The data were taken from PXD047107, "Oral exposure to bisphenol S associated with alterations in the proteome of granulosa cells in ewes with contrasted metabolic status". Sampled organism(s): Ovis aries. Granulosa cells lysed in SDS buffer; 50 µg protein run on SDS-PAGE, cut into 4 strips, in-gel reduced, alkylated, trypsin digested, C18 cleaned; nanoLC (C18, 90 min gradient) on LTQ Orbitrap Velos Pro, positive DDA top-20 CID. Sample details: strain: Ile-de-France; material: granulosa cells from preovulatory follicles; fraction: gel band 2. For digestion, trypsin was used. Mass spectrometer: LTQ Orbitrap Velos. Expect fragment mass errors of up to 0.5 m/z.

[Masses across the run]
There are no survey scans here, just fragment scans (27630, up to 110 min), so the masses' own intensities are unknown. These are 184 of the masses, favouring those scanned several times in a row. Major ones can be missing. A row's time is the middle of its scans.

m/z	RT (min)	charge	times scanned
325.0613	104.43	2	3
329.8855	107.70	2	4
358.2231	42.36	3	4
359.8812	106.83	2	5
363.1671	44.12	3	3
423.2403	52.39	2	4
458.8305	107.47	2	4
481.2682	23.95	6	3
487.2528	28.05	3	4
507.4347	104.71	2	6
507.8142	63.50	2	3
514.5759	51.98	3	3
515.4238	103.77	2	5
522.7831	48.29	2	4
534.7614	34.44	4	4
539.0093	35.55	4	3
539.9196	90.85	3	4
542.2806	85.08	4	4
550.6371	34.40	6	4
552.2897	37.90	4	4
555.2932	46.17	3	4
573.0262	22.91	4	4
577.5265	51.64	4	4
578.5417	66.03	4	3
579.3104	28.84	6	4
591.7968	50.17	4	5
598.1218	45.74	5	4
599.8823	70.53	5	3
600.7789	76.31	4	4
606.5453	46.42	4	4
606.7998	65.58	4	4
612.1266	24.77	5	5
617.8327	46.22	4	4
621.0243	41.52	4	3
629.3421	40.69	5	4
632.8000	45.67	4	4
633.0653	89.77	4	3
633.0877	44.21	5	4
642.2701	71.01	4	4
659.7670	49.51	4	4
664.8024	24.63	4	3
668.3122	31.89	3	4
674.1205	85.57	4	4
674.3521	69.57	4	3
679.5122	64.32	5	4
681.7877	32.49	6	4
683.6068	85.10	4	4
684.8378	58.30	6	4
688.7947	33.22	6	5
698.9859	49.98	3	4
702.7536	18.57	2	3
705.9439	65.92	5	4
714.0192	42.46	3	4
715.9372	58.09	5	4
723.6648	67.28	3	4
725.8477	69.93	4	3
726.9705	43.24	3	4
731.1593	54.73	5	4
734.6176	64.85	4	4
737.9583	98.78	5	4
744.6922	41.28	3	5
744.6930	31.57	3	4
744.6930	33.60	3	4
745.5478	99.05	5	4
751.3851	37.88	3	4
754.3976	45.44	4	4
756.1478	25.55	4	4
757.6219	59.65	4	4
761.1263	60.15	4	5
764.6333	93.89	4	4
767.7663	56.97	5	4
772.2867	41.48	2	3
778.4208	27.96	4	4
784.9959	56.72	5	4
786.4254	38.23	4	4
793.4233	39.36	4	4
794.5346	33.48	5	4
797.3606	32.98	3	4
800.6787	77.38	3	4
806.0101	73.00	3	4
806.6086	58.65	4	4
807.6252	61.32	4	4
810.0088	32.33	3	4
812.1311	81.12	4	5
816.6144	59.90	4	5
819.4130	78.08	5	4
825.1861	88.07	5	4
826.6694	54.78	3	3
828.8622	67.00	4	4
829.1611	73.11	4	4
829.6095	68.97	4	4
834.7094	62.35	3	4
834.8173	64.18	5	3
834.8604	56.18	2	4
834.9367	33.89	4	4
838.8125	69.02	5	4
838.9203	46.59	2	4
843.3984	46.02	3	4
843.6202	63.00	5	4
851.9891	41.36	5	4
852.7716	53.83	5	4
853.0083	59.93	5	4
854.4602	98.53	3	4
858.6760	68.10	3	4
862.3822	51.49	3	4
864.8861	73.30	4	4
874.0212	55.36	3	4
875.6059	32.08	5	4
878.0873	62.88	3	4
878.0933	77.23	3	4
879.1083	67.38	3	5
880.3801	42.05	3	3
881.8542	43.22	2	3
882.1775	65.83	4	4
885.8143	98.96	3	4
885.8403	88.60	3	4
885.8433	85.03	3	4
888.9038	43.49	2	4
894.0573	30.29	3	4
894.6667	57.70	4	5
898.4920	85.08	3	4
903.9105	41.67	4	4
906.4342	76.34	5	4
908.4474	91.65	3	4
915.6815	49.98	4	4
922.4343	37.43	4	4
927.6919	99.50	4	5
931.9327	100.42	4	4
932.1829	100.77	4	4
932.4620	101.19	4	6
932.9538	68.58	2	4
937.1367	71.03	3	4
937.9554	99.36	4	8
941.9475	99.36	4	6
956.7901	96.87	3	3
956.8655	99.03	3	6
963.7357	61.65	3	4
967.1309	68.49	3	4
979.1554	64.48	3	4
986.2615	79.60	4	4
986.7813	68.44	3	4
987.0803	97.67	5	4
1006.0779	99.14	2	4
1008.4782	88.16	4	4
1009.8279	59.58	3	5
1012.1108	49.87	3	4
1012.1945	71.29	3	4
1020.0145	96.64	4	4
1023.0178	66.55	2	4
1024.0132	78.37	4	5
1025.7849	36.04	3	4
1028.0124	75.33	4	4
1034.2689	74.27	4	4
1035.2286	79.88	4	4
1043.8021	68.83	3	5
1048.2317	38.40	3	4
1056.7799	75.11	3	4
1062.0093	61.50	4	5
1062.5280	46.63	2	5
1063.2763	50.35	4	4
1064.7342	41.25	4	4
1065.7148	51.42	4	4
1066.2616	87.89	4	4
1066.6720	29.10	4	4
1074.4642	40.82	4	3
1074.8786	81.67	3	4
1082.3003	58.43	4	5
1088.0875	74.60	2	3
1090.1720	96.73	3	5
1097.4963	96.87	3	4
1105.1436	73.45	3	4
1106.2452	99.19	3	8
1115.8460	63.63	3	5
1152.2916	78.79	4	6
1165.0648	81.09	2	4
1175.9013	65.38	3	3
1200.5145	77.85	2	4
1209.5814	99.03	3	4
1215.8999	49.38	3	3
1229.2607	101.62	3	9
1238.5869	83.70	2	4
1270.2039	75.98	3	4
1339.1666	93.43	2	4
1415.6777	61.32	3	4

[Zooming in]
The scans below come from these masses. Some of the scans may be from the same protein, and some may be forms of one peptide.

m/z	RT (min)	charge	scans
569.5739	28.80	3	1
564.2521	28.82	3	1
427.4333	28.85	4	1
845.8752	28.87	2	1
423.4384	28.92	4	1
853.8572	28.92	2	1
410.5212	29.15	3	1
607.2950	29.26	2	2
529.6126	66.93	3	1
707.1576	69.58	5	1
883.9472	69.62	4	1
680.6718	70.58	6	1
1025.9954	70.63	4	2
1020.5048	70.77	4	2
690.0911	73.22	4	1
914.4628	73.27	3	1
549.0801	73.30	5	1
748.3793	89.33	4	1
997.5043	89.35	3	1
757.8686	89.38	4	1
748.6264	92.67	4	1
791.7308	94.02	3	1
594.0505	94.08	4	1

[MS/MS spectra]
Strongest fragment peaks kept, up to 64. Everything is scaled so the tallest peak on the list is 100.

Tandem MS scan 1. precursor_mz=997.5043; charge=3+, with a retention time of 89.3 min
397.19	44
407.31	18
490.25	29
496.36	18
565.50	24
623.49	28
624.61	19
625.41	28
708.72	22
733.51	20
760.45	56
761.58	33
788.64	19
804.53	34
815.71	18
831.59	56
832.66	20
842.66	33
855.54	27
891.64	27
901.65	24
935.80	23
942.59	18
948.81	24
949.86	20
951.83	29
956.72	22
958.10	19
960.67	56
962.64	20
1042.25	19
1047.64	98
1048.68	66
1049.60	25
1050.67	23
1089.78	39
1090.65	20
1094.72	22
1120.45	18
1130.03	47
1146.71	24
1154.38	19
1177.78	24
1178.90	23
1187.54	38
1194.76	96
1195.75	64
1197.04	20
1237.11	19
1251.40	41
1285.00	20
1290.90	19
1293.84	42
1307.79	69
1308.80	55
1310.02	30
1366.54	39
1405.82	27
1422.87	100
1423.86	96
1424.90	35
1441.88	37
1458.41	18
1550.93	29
Fragment assignments: 407.31 is y3 | 490.25 is b4 | 623.49 is y5 | 733.51 is b6 | 760.45 is y6 | 761.58 is y6+i | 804.53 is b7 | 831.59 is y7 | 832.66 is y7+i | 842.66 is b15^2 | 891.64 is b8 | 942.59 is y8-H2O or y16-H2O^2 | 951.83 is y16^2 | 960.67 is y8 | 962.64 is a9 | 1047.64 is y9 | 1048.68 is y9+i | 1089.78 is b10 | 1090.65 is b10+i | 1130.03 is y20^2 | 1146.71 is b11 | 1177.78 is y10-NH3 | 1187.54 is y21^2 | 1194.76 is y10 | 1195.75 is y10+i | 1251.40 is y22^2 | 1293.84 is b12 | 1307.79 is y11 | 1366.54 is b24^2 | 1405.82 is y12-NH3 | 1422.87 is y12 | 1423.86 is y12+i | 1550.93 is y13
Putative peptide: FINDKDASVVGFFKDLFSEAHSEFLK
Estimated confidence: 99%
Protein: Protein disulfide isomerase family A member 3 (PDIA3, A0AC11CY82)

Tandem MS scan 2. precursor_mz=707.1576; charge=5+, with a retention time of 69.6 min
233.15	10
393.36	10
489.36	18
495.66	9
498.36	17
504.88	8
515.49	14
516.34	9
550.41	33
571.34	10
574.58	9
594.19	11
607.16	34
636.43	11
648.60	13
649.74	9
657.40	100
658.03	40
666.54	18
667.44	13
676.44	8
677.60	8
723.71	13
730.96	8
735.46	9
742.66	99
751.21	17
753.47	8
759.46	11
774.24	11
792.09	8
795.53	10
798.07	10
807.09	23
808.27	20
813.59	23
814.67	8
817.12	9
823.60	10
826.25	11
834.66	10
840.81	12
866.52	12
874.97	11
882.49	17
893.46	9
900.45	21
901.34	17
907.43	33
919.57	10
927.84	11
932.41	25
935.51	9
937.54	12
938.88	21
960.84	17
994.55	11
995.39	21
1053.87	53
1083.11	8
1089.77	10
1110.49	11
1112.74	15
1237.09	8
Fragment assignments: 550.41 is y9^2 | 571.34 is b5 | 607.16 is y10^2 | 657.40 is y11^2 | 742.66 is y13^2 | 759.46 is b13^2 | 795.53 is b7-H2O | 807.09 is y14^2 | 813.59 is b7 | 814.67 is b7+i | 817.12 is b14^2 | 840.81 is y22^3 | 882.49 is b8-H2O | 893.46 is y16^2 | 900.45 is b8 | 907.43 is y24^3 | 932.41 is b16^2 | 960.84 is b17^2 | 1053.87 is b19^2 | 1089.77 is y19^2 | 1110.49 is b20^2 | 1112.74 is b10
Putative peptide: FAHTNIESLVNKYDDDGEGITLFRPSHLTNK
Estimated confidence: 99%
Protein: Protein disulfide isomerase family A member 3 (PDIA3, A0AC11CY82)

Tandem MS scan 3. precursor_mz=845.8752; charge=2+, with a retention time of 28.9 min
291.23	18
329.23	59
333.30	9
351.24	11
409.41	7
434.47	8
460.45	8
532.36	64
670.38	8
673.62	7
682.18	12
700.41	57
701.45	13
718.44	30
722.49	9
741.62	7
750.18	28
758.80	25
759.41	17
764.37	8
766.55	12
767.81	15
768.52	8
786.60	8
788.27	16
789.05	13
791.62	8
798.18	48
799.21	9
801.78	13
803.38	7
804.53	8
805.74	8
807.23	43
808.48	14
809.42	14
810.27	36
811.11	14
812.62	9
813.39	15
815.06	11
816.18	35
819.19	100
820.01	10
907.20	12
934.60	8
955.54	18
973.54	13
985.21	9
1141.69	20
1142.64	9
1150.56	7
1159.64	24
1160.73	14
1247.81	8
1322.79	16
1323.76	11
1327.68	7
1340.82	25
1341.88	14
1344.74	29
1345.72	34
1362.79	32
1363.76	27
Fragment assignments: 329.23 is y3 | 532.36 is b4 | 700.41 is y6 | 718.44 is b6 | 934.60 is b8 | 973.54 is y9 or b9-H2O | 1159.64 is y11 | 1160.73 is y11+i | 1362.79 is b12 | 1363.76 is b12+i
Putative peptide: IFRDGEESGAYDGPR with a sodium ion in place of a proton (+21.982 Da); the site is not settled
Estimated confidence: 90%
Protein: Protein disulfide isomerase family A member 3 (PDIA3, A0AC11CY82)

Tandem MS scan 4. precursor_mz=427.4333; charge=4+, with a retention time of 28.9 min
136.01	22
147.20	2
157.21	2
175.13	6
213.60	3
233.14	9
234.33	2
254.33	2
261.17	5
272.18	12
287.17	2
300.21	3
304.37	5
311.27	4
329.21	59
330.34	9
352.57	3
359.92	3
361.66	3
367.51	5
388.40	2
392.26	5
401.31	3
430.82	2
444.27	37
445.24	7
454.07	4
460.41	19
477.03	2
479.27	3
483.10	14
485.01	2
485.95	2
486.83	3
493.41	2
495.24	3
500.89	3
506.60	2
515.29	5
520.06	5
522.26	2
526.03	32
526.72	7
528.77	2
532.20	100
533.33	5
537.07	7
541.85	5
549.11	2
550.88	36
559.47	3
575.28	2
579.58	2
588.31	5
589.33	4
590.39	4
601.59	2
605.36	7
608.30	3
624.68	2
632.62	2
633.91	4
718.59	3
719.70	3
Fragment assignments: 136.01 is Imm-Y | 175.13 is y1 | 233.14 is a2 | 261.17 is b2 | 272.18 is y2 | 329.21 is y3 | 444.27 is y4 | 445.24 is y4+i | 483.10 is y13^3 | 495.24 is y9^2 | 532.20 is b4 or y14^3 | 550.88 is b10^2 | 588.31 is y11^2
Putative peptide: IFRDGEESGAYDGPR and a calcium ion in place of two protons (+37.947 Da), position not fixed by the fragments
Estimated confidence: 90%
Protein: Protein disulfide isomerase family A member 3 (PDIA3, A0AC11CY82)

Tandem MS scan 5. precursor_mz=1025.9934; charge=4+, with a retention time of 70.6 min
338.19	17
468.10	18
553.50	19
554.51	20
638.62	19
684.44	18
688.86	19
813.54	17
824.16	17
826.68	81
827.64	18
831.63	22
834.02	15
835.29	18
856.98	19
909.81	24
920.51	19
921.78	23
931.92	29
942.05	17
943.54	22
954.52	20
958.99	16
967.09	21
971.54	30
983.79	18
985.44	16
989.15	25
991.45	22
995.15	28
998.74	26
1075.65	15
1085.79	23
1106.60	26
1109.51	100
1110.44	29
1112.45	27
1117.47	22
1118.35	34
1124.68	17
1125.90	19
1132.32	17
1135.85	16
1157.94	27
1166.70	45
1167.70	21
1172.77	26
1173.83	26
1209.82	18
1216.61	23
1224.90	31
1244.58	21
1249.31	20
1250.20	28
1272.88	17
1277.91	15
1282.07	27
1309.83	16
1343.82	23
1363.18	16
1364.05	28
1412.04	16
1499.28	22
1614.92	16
Fragment assignments: 338.19 is b3-H2O | 684.44 is b6 | 688.86 is b12^2 | 824.16 is y13^2 | 835.29 is b7 | 971.54 is b17^2 | 1106.60 is a10 | 1109.51 is y19^2 | 1117.47 is b10-NH3 | 1166.70 is y20^2 | 1282.07 is y22^2 | 1309.83 is b34^3 | 1343.82 is y11 | 1363.18 is y23^2
Putative peptide: FAHTNIESLVNKYDDDGEGITLFRPSHLTNKFEDR plus a sodium ion in place of a proton (+21.982 Da), site not determined
Estimated confidence: 40%
Protein: Protein disulfide isomerase family A member 3 (PDIA3, A0AC11CY82), if the peptide is right

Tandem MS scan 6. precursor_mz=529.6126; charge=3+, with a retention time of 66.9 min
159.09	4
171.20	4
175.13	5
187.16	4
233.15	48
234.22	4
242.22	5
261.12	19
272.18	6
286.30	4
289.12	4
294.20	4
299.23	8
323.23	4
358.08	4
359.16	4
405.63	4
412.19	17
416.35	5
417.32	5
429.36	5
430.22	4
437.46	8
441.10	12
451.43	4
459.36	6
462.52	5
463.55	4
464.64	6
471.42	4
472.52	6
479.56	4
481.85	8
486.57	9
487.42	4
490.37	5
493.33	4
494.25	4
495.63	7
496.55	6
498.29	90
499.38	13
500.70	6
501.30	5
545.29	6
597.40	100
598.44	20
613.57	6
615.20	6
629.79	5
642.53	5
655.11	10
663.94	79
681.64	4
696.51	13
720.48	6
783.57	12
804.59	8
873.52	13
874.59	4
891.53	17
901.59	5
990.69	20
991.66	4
Compared with scan 1, this peptide measures about 1403.68 Da lighter. The peaks in common include that scan's b4, b7 and b8.
Fragment assignments: 233.15 is a2 | 261.12 is b2 | 294.20 is y2 | 299.23 is y5^2 | 441.10 is y3 | 490.37 is b4 | 498.29 is y4 | 499.38 is y4+i | 597.40 is y5 | 598.44 is y5+i | 655.11 is y12-H2O^2 | 663.94 is y12^2 | 696.51 is y6 | 720.48 is y13^2 | 783.57 is y7 | 804.59 is b7 | 873.52 is b8-H2O | 874.59 is b8-H2O+i | 891.53 is b8 | 990.69 is b9 | 991.66 is b9+i
Putative peptide: FINDKDASVVGFFK
Estimated confidence: 99%
Protein: Protein disulfide isomerase family A member 3 (PDIA3, A0AC11CY82)

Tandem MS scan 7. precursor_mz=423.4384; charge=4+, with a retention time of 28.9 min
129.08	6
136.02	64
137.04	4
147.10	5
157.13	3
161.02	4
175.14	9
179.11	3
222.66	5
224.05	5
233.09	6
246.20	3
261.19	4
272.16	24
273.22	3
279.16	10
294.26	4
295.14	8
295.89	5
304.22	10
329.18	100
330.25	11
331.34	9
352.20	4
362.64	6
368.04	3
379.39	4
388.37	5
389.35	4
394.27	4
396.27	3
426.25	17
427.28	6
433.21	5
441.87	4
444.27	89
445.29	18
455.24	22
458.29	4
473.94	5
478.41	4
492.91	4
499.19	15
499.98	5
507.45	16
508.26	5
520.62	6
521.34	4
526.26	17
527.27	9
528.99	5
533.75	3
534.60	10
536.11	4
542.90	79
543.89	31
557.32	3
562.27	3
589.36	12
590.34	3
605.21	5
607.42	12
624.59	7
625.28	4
Compared with scan 4, the neutral mass is about 15.98 Da lighter. Recurring here: that scan's b2, y1, y2, y3 and y4. Shifted by that mass, divided by the ion's charge: that scan's b10^2 to 542.90.
Fragment assignments: 136.02 is Imm-Y | 175.14 is y1 | 261.19 is b2 | 272.16 is y2 | 304.22 is y5^2 | 329.18 is y3 | 426.25 is y4-H2O or b7-H2O^2 | 444.27 is y4 | 445.29 is y4+i | 507.45 is b9^2 | 542.90 is b10^2 | 589.36 is b5 | 607.42 is y5
Putative peptide: IFRDGEESGAYDGPR and a sodium ion in place of a proton (+21.982 Da), position not fixed by the fragments
Estimated confidence: 90%
Protein: Protein disulfide isomerase family A member 3 (PDIA3, A0AC11CY82)

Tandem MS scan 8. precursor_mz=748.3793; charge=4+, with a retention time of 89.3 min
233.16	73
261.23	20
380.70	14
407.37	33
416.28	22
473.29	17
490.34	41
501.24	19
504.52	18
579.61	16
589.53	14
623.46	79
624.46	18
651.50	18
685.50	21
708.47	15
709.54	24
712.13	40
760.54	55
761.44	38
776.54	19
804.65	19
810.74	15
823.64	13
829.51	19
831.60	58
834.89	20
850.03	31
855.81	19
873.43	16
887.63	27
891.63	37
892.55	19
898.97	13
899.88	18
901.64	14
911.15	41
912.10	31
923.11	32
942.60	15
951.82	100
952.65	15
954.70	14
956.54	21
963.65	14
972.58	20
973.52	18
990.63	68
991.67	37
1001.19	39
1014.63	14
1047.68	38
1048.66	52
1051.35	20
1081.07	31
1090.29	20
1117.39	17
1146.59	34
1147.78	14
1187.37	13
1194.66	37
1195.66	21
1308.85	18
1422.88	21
The same neutral mass as scan 1, at another charge and at about the same time. Recurring here: scan 1's y3, y5, y6, y7, y9, y10, y16^2 and y21^2.
Fragment assignments: 233.16 is a2 | 261.23 is b2 | 407.37 is y3 | 416.28 is y7^2 | 473.29 is b4-NH3 | 490.34 is b4 | 623.46 is y5 | 624.46 is y5+i | 712.13 is y12^2 or b13-H2O^2 | 760.54 is y6 | 804.65 is b7 | 831.60 is y7 | 834.89 is y22^3 | 891.63 is b8 | 892.55 is b8+i | 898.97 is b16^2 | 911.15 is y24^3 or b24^3 | 923.11 is y15^2 | 942.60 is y8-H2O or y16-H2O^2 | 951.82 is y16^2 | 963.65 is b17-H2O^2 | 972.58 is b17^2 or b9-H2O | 990.63 is b9 | 991.67 is b9+i | 1001.19 is y17^2 | 1047.68 is y9 | 1146.59 is b11 | 1147.78 is b11+i | 1187.37 is y21^2 | 1194.66 is y10 | 1195.66 is y10+i | 1308.85 is y23^2
Putative peptide: FINDKDASVVGFFKDLFSEAHSEFLK
Estimated confidence: 99%
Protein: Protein disulfide isomerase family A member 3 (PDIA3, A0AC11CY82)

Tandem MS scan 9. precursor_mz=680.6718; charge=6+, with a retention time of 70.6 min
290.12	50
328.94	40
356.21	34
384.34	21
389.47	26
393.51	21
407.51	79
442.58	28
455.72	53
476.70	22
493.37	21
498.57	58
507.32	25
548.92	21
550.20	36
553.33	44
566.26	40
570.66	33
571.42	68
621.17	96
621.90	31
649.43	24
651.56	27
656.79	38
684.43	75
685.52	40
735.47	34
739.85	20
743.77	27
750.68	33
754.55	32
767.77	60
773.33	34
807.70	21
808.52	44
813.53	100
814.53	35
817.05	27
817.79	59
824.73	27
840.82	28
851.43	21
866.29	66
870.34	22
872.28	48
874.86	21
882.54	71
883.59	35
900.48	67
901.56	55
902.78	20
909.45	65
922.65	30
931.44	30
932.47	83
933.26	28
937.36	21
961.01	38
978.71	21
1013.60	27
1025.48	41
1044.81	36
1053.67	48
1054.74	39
Against scan 2, the neutral mass is about 547.24 Da heavier. The peaks in common include scan 2's b5, b7, b8, b14^2 and b19^2.
Fragment assignments: 290.12 is y2 | 356.21 is b3 | 407.51 is b7^2 | 507.32 is b9^2 | 566.26 is y4 | 571.42 is b5 | 684.43 is b6 | 685.52 is b6+i | 739.85 is y19^3 | 808.52 is y6 | 813.53 is b7 | 814.53 is b7+i | 817.05 is b14^2 | 874.86 is b15^2 | 900.48 is b8 | 909.45 is y7 | 1013.60 is b9 | 1053.67 is b19^2
Putative peptide: FAHTNIESLVNKYDDDGEGITLFRPSHLTNKFEDR
Estimated confidence: 90%
Protein: Protein disulfide isomerase family A member 3 (PDIA3, A0AC11CY82)

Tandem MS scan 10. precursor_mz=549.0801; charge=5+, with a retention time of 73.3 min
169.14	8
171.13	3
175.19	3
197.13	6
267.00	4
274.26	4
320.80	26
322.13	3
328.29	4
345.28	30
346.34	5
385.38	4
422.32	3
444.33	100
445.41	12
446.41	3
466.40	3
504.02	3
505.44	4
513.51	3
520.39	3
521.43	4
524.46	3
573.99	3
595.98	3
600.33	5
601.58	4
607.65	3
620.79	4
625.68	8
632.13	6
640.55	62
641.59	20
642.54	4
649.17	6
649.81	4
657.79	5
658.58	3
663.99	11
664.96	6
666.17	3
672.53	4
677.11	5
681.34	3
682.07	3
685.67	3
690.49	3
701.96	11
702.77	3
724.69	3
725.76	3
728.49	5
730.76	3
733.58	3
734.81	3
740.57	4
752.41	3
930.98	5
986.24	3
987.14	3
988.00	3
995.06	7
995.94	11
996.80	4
Fragment assignments: no assignments
Putative peptide: unidentified

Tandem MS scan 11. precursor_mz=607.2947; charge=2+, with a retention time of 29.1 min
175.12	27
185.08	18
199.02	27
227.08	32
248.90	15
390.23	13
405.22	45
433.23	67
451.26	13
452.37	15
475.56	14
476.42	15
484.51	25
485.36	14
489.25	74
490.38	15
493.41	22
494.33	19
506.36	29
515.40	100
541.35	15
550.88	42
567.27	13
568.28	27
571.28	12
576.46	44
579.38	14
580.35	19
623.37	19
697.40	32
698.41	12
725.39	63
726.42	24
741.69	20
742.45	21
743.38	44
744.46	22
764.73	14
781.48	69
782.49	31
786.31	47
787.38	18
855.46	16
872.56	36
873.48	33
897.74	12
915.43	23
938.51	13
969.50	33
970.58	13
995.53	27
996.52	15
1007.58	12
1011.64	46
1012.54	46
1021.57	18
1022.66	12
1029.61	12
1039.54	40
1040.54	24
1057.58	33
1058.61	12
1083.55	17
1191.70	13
Fragment assignments: 175.12 is y1 | 185.08 is b2 | 405.22 is a4 | 433.23 is b4 | 489.25 is y5 | 490.38 is y5+i | 515.40 is y9^2 | 550.88 is y10^2 | 568.28 is a5 | 725.39 is b6 | 726.42 is b6+i | 781.48 is y7 | 782.49 is y7+i | 915.43 is y8-NH3 | 938.51 is b9 | 1021.57 is b10-H2O | 1022.66 is b10-H2O+i | 1029.61 is y9 | 1039.54 is b10 | 1040.54 is b10+i | 1083.55 is y10-NH3
Putative peptide: LAPEYEAAATR with a sodium ion in place of a proton (+21.982 Da); the site is not settled
Estimated confidence: 90%
Protein: Protein disulfide isomerase family A member 3 (PDIA3, A0AC11CY82)

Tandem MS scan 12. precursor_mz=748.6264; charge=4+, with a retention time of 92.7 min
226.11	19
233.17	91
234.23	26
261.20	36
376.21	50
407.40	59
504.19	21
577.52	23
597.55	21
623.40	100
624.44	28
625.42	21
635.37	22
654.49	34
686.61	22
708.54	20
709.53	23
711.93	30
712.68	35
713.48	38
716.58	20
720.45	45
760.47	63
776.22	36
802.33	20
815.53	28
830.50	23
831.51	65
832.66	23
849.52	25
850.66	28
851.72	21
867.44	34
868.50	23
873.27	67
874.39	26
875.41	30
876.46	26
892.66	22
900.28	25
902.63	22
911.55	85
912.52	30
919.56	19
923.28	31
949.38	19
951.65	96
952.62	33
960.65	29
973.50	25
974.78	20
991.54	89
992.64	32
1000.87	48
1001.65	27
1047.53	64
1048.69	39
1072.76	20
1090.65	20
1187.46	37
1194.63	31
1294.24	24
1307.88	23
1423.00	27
Compared with scan 1, the neutral mass is about 0.99 Da heavier. The peaks in common include scan 1's y5, y6, y7, y8, y9, y10, y16^2 and y21^2.
Fragment assignments: 233.17 is a2 | 261.20 is b2 | 376.21 is b3 | 407.40 is y3 | 623.40 is y5 | 624.44 is y5+i | 654.49 is y11^2 | 711.93 is y12^2 | 760.47 is y6 | 776.22 is y13^2 | 831.51 is y7 | 832.66 is y7+i | 849.52 is y14^2 | 875.41 is b8-NH3 | 911.55 is b24^3 or y24^3 | 923.28 is y15^2 | 951.65 is y16^2 | 960.65 is y8 | 991.54 is b9 | 992.64 is b9+i | 1000.87 is y17^2 | 1047.53 is y9 | 1048.69 is y9+i | 1090.65 is b10 | 1187.46 is y21^2 | 1194.63 is y10 | 1423.00 is y25^2
Putative peptide: FIN(+0.98)DKDASVVGFFKDLFSEAHSEFLK
Estimated confidence: 85%
Protein: Protein disulfide isomerase family A member 3 (PDIA3, A0AC11CY82)

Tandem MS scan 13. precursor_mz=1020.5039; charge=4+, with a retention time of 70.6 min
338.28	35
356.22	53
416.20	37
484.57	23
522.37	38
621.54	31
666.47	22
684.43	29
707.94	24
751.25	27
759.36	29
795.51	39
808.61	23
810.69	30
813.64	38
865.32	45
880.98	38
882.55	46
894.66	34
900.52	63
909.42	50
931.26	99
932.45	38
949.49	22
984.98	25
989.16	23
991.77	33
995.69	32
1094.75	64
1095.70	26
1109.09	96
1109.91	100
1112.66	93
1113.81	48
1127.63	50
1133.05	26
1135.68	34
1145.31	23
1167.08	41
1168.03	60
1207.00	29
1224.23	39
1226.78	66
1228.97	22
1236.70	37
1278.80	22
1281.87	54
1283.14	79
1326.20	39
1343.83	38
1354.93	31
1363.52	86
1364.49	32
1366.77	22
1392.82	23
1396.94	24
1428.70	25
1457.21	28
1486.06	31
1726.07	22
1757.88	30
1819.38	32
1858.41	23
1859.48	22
The same neutral mass as scan 9, at another charge and at about the same time. The peaks in common include that scan's b3, b6, b7, b8, y6 and y7.
Fragment assignments: 338.28 is b3-H2O | 356.22 is b3 | 666.47 is b6-H2O | 684.43 is b6 | 759.36 is b13^2 | 795.51 is b7-H2O | 808.61 is y6 | 810.69 is y21-H2O^3 | 813.64 is b7 | 900.52 is b8 | 909.42 is y7 | 931.26 is y15^2 | 1109.09 is y19^2 | 1112.66 is b10 | 1113.81 is b10+i | 1133.05 is y29^3 | 1167.08 is y20^2 | 1224.23 is y21^2 | 1226.78 is b11 | 1281.87 is y22^2 | 1343.83 is y11 | 1354.93 is b12 | 1363.52 is y23^2
Putative peptide: FAHTNIESLVNKYDDDGEGITLFRPSHLTNKFEDR
Estimated confidence: 90%
Protein: Protein disulfide isomerase family A member 3 (PDIA3, A0AC11CY82)

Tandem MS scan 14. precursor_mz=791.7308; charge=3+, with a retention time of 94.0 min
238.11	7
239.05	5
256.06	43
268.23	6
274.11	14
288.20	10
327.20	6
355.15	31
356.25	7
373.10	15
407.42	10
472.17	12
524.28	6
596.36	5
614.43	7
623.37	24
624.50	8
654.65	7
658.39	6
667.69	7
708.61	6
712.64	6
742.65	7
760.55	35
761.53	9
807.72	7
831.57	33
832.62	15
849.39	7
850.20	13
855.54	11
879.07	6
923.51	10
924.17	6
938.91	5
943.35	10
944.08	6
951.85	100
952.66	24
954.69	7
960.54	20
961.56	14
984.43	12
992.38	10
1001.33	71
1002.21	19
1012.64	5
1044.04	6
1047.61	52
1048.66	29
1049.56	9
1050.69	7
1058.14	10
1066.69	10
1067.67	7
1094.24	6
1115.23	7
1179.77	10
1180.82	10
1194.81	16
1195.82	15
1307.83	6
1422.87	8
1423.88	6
Against scan 8, the neutral mass is about 617.32 Da lighter. Recurring here: scan 8's y3, y5, y6, y7, y9, y10, y16^2 and y17^2. Shifted by that mass: that scan's b8 to 274.11 (b3 here), b9 to 373.10 (b4 here).
Fragment assignments: 256.06 is b3-H2O | 274.11 is b3 | 355.15 is b4-H2O | 356.25 is b4-H2O+i | 373.10 is b4 | 407.42 is y3 | 472.17 is b5 | 524.28 is y9^2 | 623.37 is y5 | 624.50 is y5+i | 654.65 is y11^2 | 658.39 is b7-H2O | 760.55 is y6 | 761.53 is y6+i | 807.72 is b15^2 | 831.57 is y7 | 832.62 is y7+i | 849.39 is y14^2 | 951.85 is y16^2 | 960.54 is y8 | 961.56 is y8+i | 984.43 is b18^2 | 1001.33 is y17^2 | 1047.61 is y9 | 1048.66 is y9+i | 1066.69 is b10 | 1067.67 is b10+i | 1094.24 is y19^2 | 1179.77 is b11 | 1194.81 is y10 | 1307.83 is y11 | 1422.87 is y12 | 1423.88 is y12+i
Putative peptide: DASVVGFFKDLFSEAHSEFLK
Estimated confidence: 99%
Protein: Protein disulfide isomerase family A member 3 (PDIA3, A0AC11CY82)

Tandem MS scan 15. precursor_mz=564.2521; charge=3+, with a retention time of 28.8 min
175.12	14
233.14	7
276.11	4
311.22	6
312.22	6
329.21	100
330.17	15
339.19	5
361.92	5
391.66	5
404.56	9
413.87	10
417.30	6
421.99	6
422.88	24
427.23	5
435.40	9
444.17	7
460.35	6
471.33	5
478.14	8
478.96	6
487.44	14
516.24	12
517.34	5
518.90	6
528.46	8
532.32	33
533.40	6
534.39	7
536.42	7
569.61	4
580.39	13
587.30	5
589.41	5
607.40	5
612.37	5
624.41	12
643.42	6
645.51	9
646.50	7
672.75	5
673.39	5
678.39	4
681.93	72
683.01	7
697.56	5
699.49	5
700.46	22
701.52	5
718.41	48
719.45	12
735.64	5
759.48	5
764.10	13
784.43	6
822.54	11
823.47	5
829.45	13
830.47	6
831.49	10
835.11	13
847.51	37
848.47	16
Same neutral mass as scan 3, at another charge and at about the same time. A modification may sit on another residue here, which would move the fragments between the two sites. Shared peaks include that scan's b4, b6 and y3.
Fragment assignments: 175.12 is y1 | 311.22 is y3-H2O | 312.22 is y3-NH3 | 329.21 is y3 | 417.30 is b3 | 435.40 is b7^2 | 444.17 is y4 | 487.44 is y9^2 | 532.32 is b4 | 533.40 is b4+i | 580.39 is y11^2 | 589.41 is b5 | 607.40 is y5 | 624.41 is b11^2 | 678.39 is y6 | 681.93 is b12^2 | 700.46 is b6-H2O | 701.52 is b6-H2O+i | 718.41 is b6 | 719.45 is b6+i | 822.54 is y8 | 823.47 is y8+i
Putative peptide: IFRDGEESGAYDGPR + a sodium ion in place of a proton (+21.982 Da) (site open)
Estimated confidence: 90%
Protein: Protein disulfide isomerase family A member 3 (PDIA3, A0AC11CY82)

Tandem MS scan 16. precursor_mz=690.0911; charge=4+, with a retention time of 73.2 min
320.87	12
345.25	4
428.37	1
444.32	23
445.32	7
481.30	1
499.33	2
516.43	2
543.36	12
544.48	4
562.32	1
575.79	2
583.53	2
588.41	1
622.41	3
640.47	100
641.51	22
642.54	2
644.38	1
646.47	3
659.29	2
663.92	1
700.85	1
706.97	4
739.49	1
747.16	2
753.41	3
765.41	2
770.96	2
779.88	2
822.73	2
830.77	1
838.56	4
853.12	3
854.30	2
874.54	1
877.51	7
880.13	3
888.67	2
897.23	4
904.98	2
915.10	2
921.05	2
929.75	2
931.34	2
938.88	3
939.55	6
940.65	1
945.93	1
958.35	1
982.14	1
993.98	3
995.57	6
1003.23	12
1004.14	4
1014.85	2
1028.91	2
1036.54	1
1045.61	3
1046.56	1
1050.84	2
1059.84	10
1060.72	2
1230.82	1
Fragment assignments: no assignments
Putative peptide: unknown

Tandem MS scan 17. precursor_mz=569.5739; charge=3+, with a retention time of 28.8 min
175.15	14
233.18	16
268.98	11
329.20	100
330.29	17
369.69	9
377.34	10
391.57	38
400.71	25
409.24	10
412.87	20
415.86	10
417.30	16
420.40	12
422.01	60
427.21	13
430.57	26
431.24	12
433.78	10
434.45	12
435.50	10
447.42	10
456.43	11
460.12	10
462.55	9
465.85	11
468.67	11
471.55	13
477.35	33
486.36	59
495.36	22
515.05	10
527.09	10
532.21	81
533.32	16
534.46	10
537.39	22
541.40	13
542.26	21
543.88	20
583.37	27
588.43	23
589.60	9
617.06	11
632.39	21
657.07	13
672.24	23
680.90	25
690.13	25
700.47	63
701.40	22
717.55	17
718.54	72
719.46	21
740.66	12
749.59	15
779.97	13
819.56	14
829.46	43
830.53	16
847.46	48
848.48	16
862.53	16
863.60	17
Fragment assignments: no assignments
Putative peptide: unassigned

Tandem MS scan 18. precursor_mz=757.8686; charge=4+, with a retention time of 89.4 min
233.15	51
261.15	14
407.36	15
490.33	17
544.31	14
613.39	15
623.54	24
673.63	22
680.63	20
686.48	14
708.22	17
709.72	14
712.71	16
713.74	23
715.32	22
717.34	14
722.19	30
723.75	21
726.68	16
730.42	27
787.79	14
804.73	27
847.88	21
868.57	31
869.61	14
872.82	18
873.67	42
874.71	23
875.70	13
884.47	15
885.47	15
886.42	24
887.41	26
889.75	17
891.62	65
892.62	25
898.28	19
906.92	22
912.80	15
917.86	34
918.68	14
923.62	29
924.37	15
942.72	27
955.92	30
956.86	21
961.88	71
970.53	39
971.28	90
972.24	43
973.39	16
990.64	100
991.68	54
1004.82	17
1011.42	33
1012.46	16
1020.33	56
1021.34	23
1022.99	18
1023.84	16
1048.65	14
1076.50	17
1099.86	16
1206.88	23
Fragment assignments: no assignments
Putative peptide: unassigned

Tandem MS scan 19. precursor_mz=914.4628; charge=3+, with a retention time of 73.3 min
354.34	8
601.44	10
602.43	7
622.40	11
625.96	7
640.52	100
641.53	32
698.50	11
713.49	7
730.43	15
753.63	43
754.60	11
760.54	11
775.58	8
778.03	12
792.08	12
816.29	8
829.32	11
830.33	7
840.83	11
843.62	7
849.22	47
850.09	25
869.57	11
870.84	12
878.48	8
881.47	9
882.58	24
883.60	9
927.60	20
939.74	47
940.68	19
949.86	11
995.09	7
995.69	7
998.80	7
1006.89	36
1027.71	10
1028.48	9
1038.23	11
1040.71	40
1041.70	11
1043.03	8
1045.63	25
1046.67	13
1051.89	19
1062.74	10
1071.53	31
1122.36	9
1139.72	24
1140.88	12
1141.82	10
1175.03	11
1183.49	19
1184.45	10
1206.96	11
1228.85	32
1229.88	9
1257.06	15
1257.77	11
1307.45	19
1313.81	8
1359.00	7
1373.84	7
Fragment assignments: 601.44 is b5 | 640.52 is y6 | 641.53 is y6+i | 713.49 is b6-NH3 | 730.43 is b6 | 753.63 is y7 | 754.60 is y7+i | 775.58 is y15^2 | 792.08 is b14-H2O^2 | 843.62 is b7 | 849.22 is y16^2 | 882.58 is y8 | 883.60 is y8+i | 939.74 is y9 | 940.68 is y9+i | 995.09 is b18^2 | 1006.89 is y19^2 | 1040.71 is y10 | 1041.70 is y10+i | 1045.63 is b9 | 1046.67 is b9+i | 1051.89 is b19^2 | 1071.53 is y20^2 | 1139.72 is y21^2 | 1183.49 is y22^2 | 1228.85 is y12 | 1229.88 is y12+i | 1257.06 is y23^2 | 1307.45 is y24^2
Putative peptide: KTFSHELSDFGLESTTGEIPVVAVR + a sodium ion in place of a proton (+21.982 Da) (site open)
Estimated confidence: 90%
Protein: Protein disulfide isomerase family A member 3 (PDIA3, A0AC11CY82)

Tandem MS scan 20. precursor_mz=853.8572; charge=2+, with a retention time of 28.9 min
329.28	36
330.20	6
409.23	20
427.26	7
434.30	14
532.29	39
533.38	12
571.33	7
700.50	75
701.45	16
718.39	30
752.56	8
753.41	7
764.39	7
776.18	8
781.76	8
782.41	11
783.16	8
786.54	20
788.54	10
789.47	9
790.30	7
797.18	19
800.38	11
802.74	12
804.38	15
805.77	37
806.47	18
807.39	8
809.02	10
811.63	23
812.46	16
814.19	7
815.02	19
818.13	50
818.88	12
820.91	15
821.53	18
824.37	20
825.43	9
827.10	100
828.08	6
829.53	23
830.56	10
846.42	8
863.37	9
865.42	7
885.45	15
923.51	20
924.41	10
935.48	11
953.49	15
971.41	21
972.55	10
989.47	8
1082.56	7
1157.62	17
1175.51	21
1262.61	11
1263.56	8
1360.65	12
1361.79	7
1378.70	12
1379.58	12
Relative to scan 3, this peptide measures about 15.96 Da heavier. Shared peaks include that scan's b4, b6 and y3. Moved by the same mass: that scan's b12 to 1378.70, y11 to 1175.51.
Fragment assignments: 329.28 is y3 | 427.26 is y4-NH3 | 532.29 is b4 | 533.38 is b4+i | 571.33 is b5-H2O | 700.50 is b6-H2O | 718.39 is b6 | 788.54 is y14-H2O^2 | 885.45 is b7 | 971.41 is y9-H2O | 972.55 is y9-H2O+i | 989.47 is y9 | 1082.56 is b10-H2O | 1175.51 is y11 | 1360.65 is b12-H2O | 1361.79 is b12-H2O+i | 1378.70 is b12 | 1379.58 is b12+i
Putative peptide: IFRDGEESGAYDGPR, carrying a calcium ion in place of two protons (+37.947 Da) at an undetermined site
Estimated confidence: 90%
Protein: Protein disulfide isomerase family A member 3 (PDIA3, A0AC11CY82)

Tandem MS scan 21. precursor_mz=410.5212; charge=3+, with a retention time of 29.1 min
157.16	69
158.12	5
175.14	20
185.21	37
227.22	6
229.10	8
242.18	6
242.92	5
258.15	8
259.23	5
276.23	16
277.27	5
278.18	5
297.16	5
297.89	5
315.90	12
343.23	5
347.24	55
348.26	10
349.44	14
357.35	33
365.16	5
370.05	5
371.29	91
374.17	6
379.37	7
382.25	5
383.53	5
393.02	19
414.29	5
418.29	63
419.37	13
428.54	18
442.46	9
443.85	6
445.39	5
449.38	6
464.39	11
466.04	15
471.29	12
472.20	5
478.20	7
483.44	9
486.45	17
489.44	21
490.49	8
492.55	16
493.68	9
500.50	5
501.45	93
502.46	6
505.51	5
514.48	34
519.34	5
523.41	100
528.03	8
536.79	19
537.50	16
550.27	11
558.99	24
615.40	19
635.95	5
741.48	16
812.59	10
Relative to scan 11, the neutral mass is about 15.97 Da heavier. Shared peaks include scan 11's b2, y1 and y5. Moved by the same mass, divided by the ion's charge: scan 11's y9^2 to 523.41, y10^2 to 558.99.
Fragment assignments: 157.16 is a2 or y1-H2O | 175.14 is y1 | 185.21 is b2 | 276.23 is y2 | 347.24 is y3 | 371.29 is b6^2 | 418.29 is y4 | 419.37 is y4+i | 442.46 is b8^2 | 471.29 is y5-H2O | 472.20 is y5-H2O+i | 489.44 is y5 | 490.49 is y5+i | 523.41 is y9^2 | 558.99 is y10^2
Putative peptide: LAPEYEAAATR plus a calcium ion in place of two protons (+37.947 Da), site not determined
Estimated confidence: 90%
Protein: Protein disulfide isomerase family A member 3 (PDIA3, A0AC11CY82)

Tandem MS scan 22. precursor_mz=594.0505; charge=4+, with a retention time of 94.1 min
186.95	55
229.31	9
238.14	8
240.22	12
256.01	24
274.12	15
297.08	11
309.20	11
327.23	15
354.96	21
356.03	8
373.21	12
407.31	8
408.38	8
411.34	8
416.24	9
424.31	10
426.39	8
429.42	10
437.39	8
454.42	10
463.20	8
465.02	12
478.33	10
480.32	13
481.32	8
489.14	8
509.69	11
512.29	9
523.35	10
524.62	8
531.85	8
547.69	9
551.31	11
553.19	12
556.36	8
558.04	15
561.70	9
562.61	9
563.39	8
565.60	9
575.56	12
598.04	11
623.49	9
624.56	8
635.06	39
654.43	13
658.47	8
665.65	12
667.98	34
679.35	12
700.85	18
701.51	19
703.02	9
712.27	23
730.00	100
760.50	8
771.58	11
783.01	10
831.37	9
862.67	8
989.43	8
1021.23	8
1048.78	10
Same neutral mass as scan 14, in a different charge state and at about the same time. Shared peaks include scan 14's b3, b4, y3, y5, y6, y7 and y11^2.
Fragment assignments: 186.95 is b2 | 256.01 is b3-H2O | 274.12 is b3 | 373.21 is b4 | 407.31 is y3 | 416.24 is y7^2 | 598.04 is y10^2 | 623.49 is y5 | 635.06 is y16^3 | 654.43 is y11^2 | 658.47 is b7-H2O | 667.98 is y17^3 | 730.00 is y19^3 | 760.50 is y6 | 831.37 is y7
Putative peptide: DASVVGFFKDLFSEAHSEFLK
Estimated confidence: 99%
Protein: Protein disulfide isomerase family A member 3 (PDIA3, A0AC11CY82)

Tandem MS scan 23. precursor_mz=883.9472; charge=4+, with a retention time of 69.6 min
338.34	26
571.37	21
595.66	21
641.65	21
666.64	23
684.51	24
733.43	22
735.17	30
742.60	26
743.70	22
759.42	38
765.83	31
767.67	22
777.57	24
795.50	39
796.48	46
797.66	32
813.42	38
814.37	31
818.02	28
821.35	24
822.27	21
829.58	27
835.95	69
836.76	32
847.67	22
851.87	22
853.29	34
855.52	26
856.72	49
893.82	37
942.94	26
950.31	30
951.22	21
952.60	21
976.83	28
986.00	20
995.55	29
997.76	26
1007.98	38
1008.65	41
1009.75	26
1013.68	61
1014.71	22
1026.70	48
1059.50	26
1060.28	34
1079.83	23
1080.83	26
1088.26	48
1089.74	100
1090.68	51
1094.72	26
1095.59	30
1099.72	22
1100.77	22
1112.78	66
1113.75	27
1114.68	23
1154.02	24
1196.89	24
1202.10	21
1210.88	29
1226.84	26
Fragment assignments: 338.34 is b3-H2O | 571.37 is b5 | 684.51 is b6 | 742.60 is y13^2 | 759.42 is b13^2 | 795.50 is b7-H2O | 796.48 is y7 | 813.42 is b7 | 835.95 is y15^2 | 952.60 is y8 | 995.55 is b9-H2O | 1007.98 is y18^2 | 1013.68 is b9 | 1014.71 is b9+i | 1089.74 is y19^2 | 1094.72 is b10-H2O | 1099.72 is y9 | 1112.78 is b10 | 1113.75 is b10+i | 1154.02 is y20^2 | 1210.88 is y21^2 | 1226.84 is b11
Putative peptide: FAHTNIESLVNKYDDDGEGITLFRPSHLTNK with an M+1 precursor
Estimated confidence: 85%
Close rivals: FAHTNIESLVNKYDDDGEGITLFRPSHLTN(+0.98)K (10%)
Deamidation and a 13C precursor both add about 1 Da.
Protein: Protein disulfide isomerase family A member 3 (PDIA3, A0AC11CY82)

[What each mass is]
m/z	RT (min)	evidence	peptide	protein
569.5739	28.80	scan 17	unlabelled	-
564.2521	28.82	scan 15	IFRDGEESGAYDGPR with a sodium ion in place of a proton (+21.982 Da); the site is not settled	PDIA3
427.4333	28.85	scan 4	IFRDGEESGAYDGPR and a calcium ion in place of two protons (+37.947 Da), position not fixed by the fragments	PDIA3
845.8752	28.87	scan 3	IFRDGEESGAYDGPR with a sodium ion in place of a proton (+21.982 Da) (unlocalised)	PDIA3
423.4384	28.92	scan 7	IFRDGEESGAYDGPR with a sodium ion in place of a proton (+21.982 Da); the site is not settled	PDIA3
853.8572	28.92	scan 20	IFRDGEESGAYDGPR plus a calcium ion in place of two protons (+37.947 Da), site not determined	PDIA3
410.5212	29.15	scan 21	LAPEYEAAATR with a calcium ion in place of two protons (+37.947 Da); the site is not settled	PDIA3
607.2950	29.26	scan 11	LAPEYEAAATR plus a sodium ion in place of a proton (+21.982 Da), site not determined	PDIA3
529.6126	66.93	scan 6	FINDKDASVVGFFK	PDIA3
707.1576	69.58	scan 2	FAHTNIESLVNKYDDDGEGITLFRPSHLTNK	PDIA3
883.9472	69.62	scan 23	FAHTNIESLVNKYDDDGEGITLFRPSHLTNK with an M+1 precursor	PDIA3
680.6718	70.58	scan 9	FAHTNIESLVNKYDDDGEGITLFRPSHLTNKFEDR	PDIA3
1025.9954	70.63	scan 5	FAHTNIESLVNKYDDDGEGITLFRPSHLTNKFEDR, carrying a sodium ion in place of a proton (+21.982 Da) at an undetermined site (only a guess)	PDIA3, if the peptide is right
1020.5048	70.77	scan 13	FAHTNIESLVNKYDDDGEGITLFRPSHLTNKFEDR	PDIA3
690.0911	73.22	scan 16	unlabelled	-
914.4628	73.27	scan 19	KTFSHELSDFGLESTTGEIPVVAVR + a sodium ion in place of a proton (+21.982 Da) (site open)	PDIA3
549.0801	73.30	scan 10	unlabelled	-
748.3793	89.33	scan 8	FINDKDASVVGFFKDLFSEAHSEFLK	PDIA3
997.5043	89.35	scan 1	FINDKDASVVGFFKDLFSEAHSEFLK	PDIA3
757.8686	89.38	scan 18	unlabelled	-
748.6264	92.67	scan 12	FIN(+0.98)DKDASVVGFFKDLFSEAHSEFLK	PDIA3
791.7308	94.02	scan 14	DASVVGFFKDLFSEAHSEFLK	PDIA3
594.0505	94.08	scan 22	DASVVGFFKDLFSEAHSEFLK	PDIA3

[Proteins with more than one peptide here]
- Scans 1, 2, 3, 4, 6, 7, 8, 9, 11, 12, 13, 14, 15, 19, 20, 21, 22 and 23: 8 peptides of Protein disulfide isomerase family A member 3 (PDIA3, A0AC11CY82). These scans cover residues 63-73, 105-119, 148-173, 184-218 and 305-329 of its 512 residues. Scan 5 may belong here too.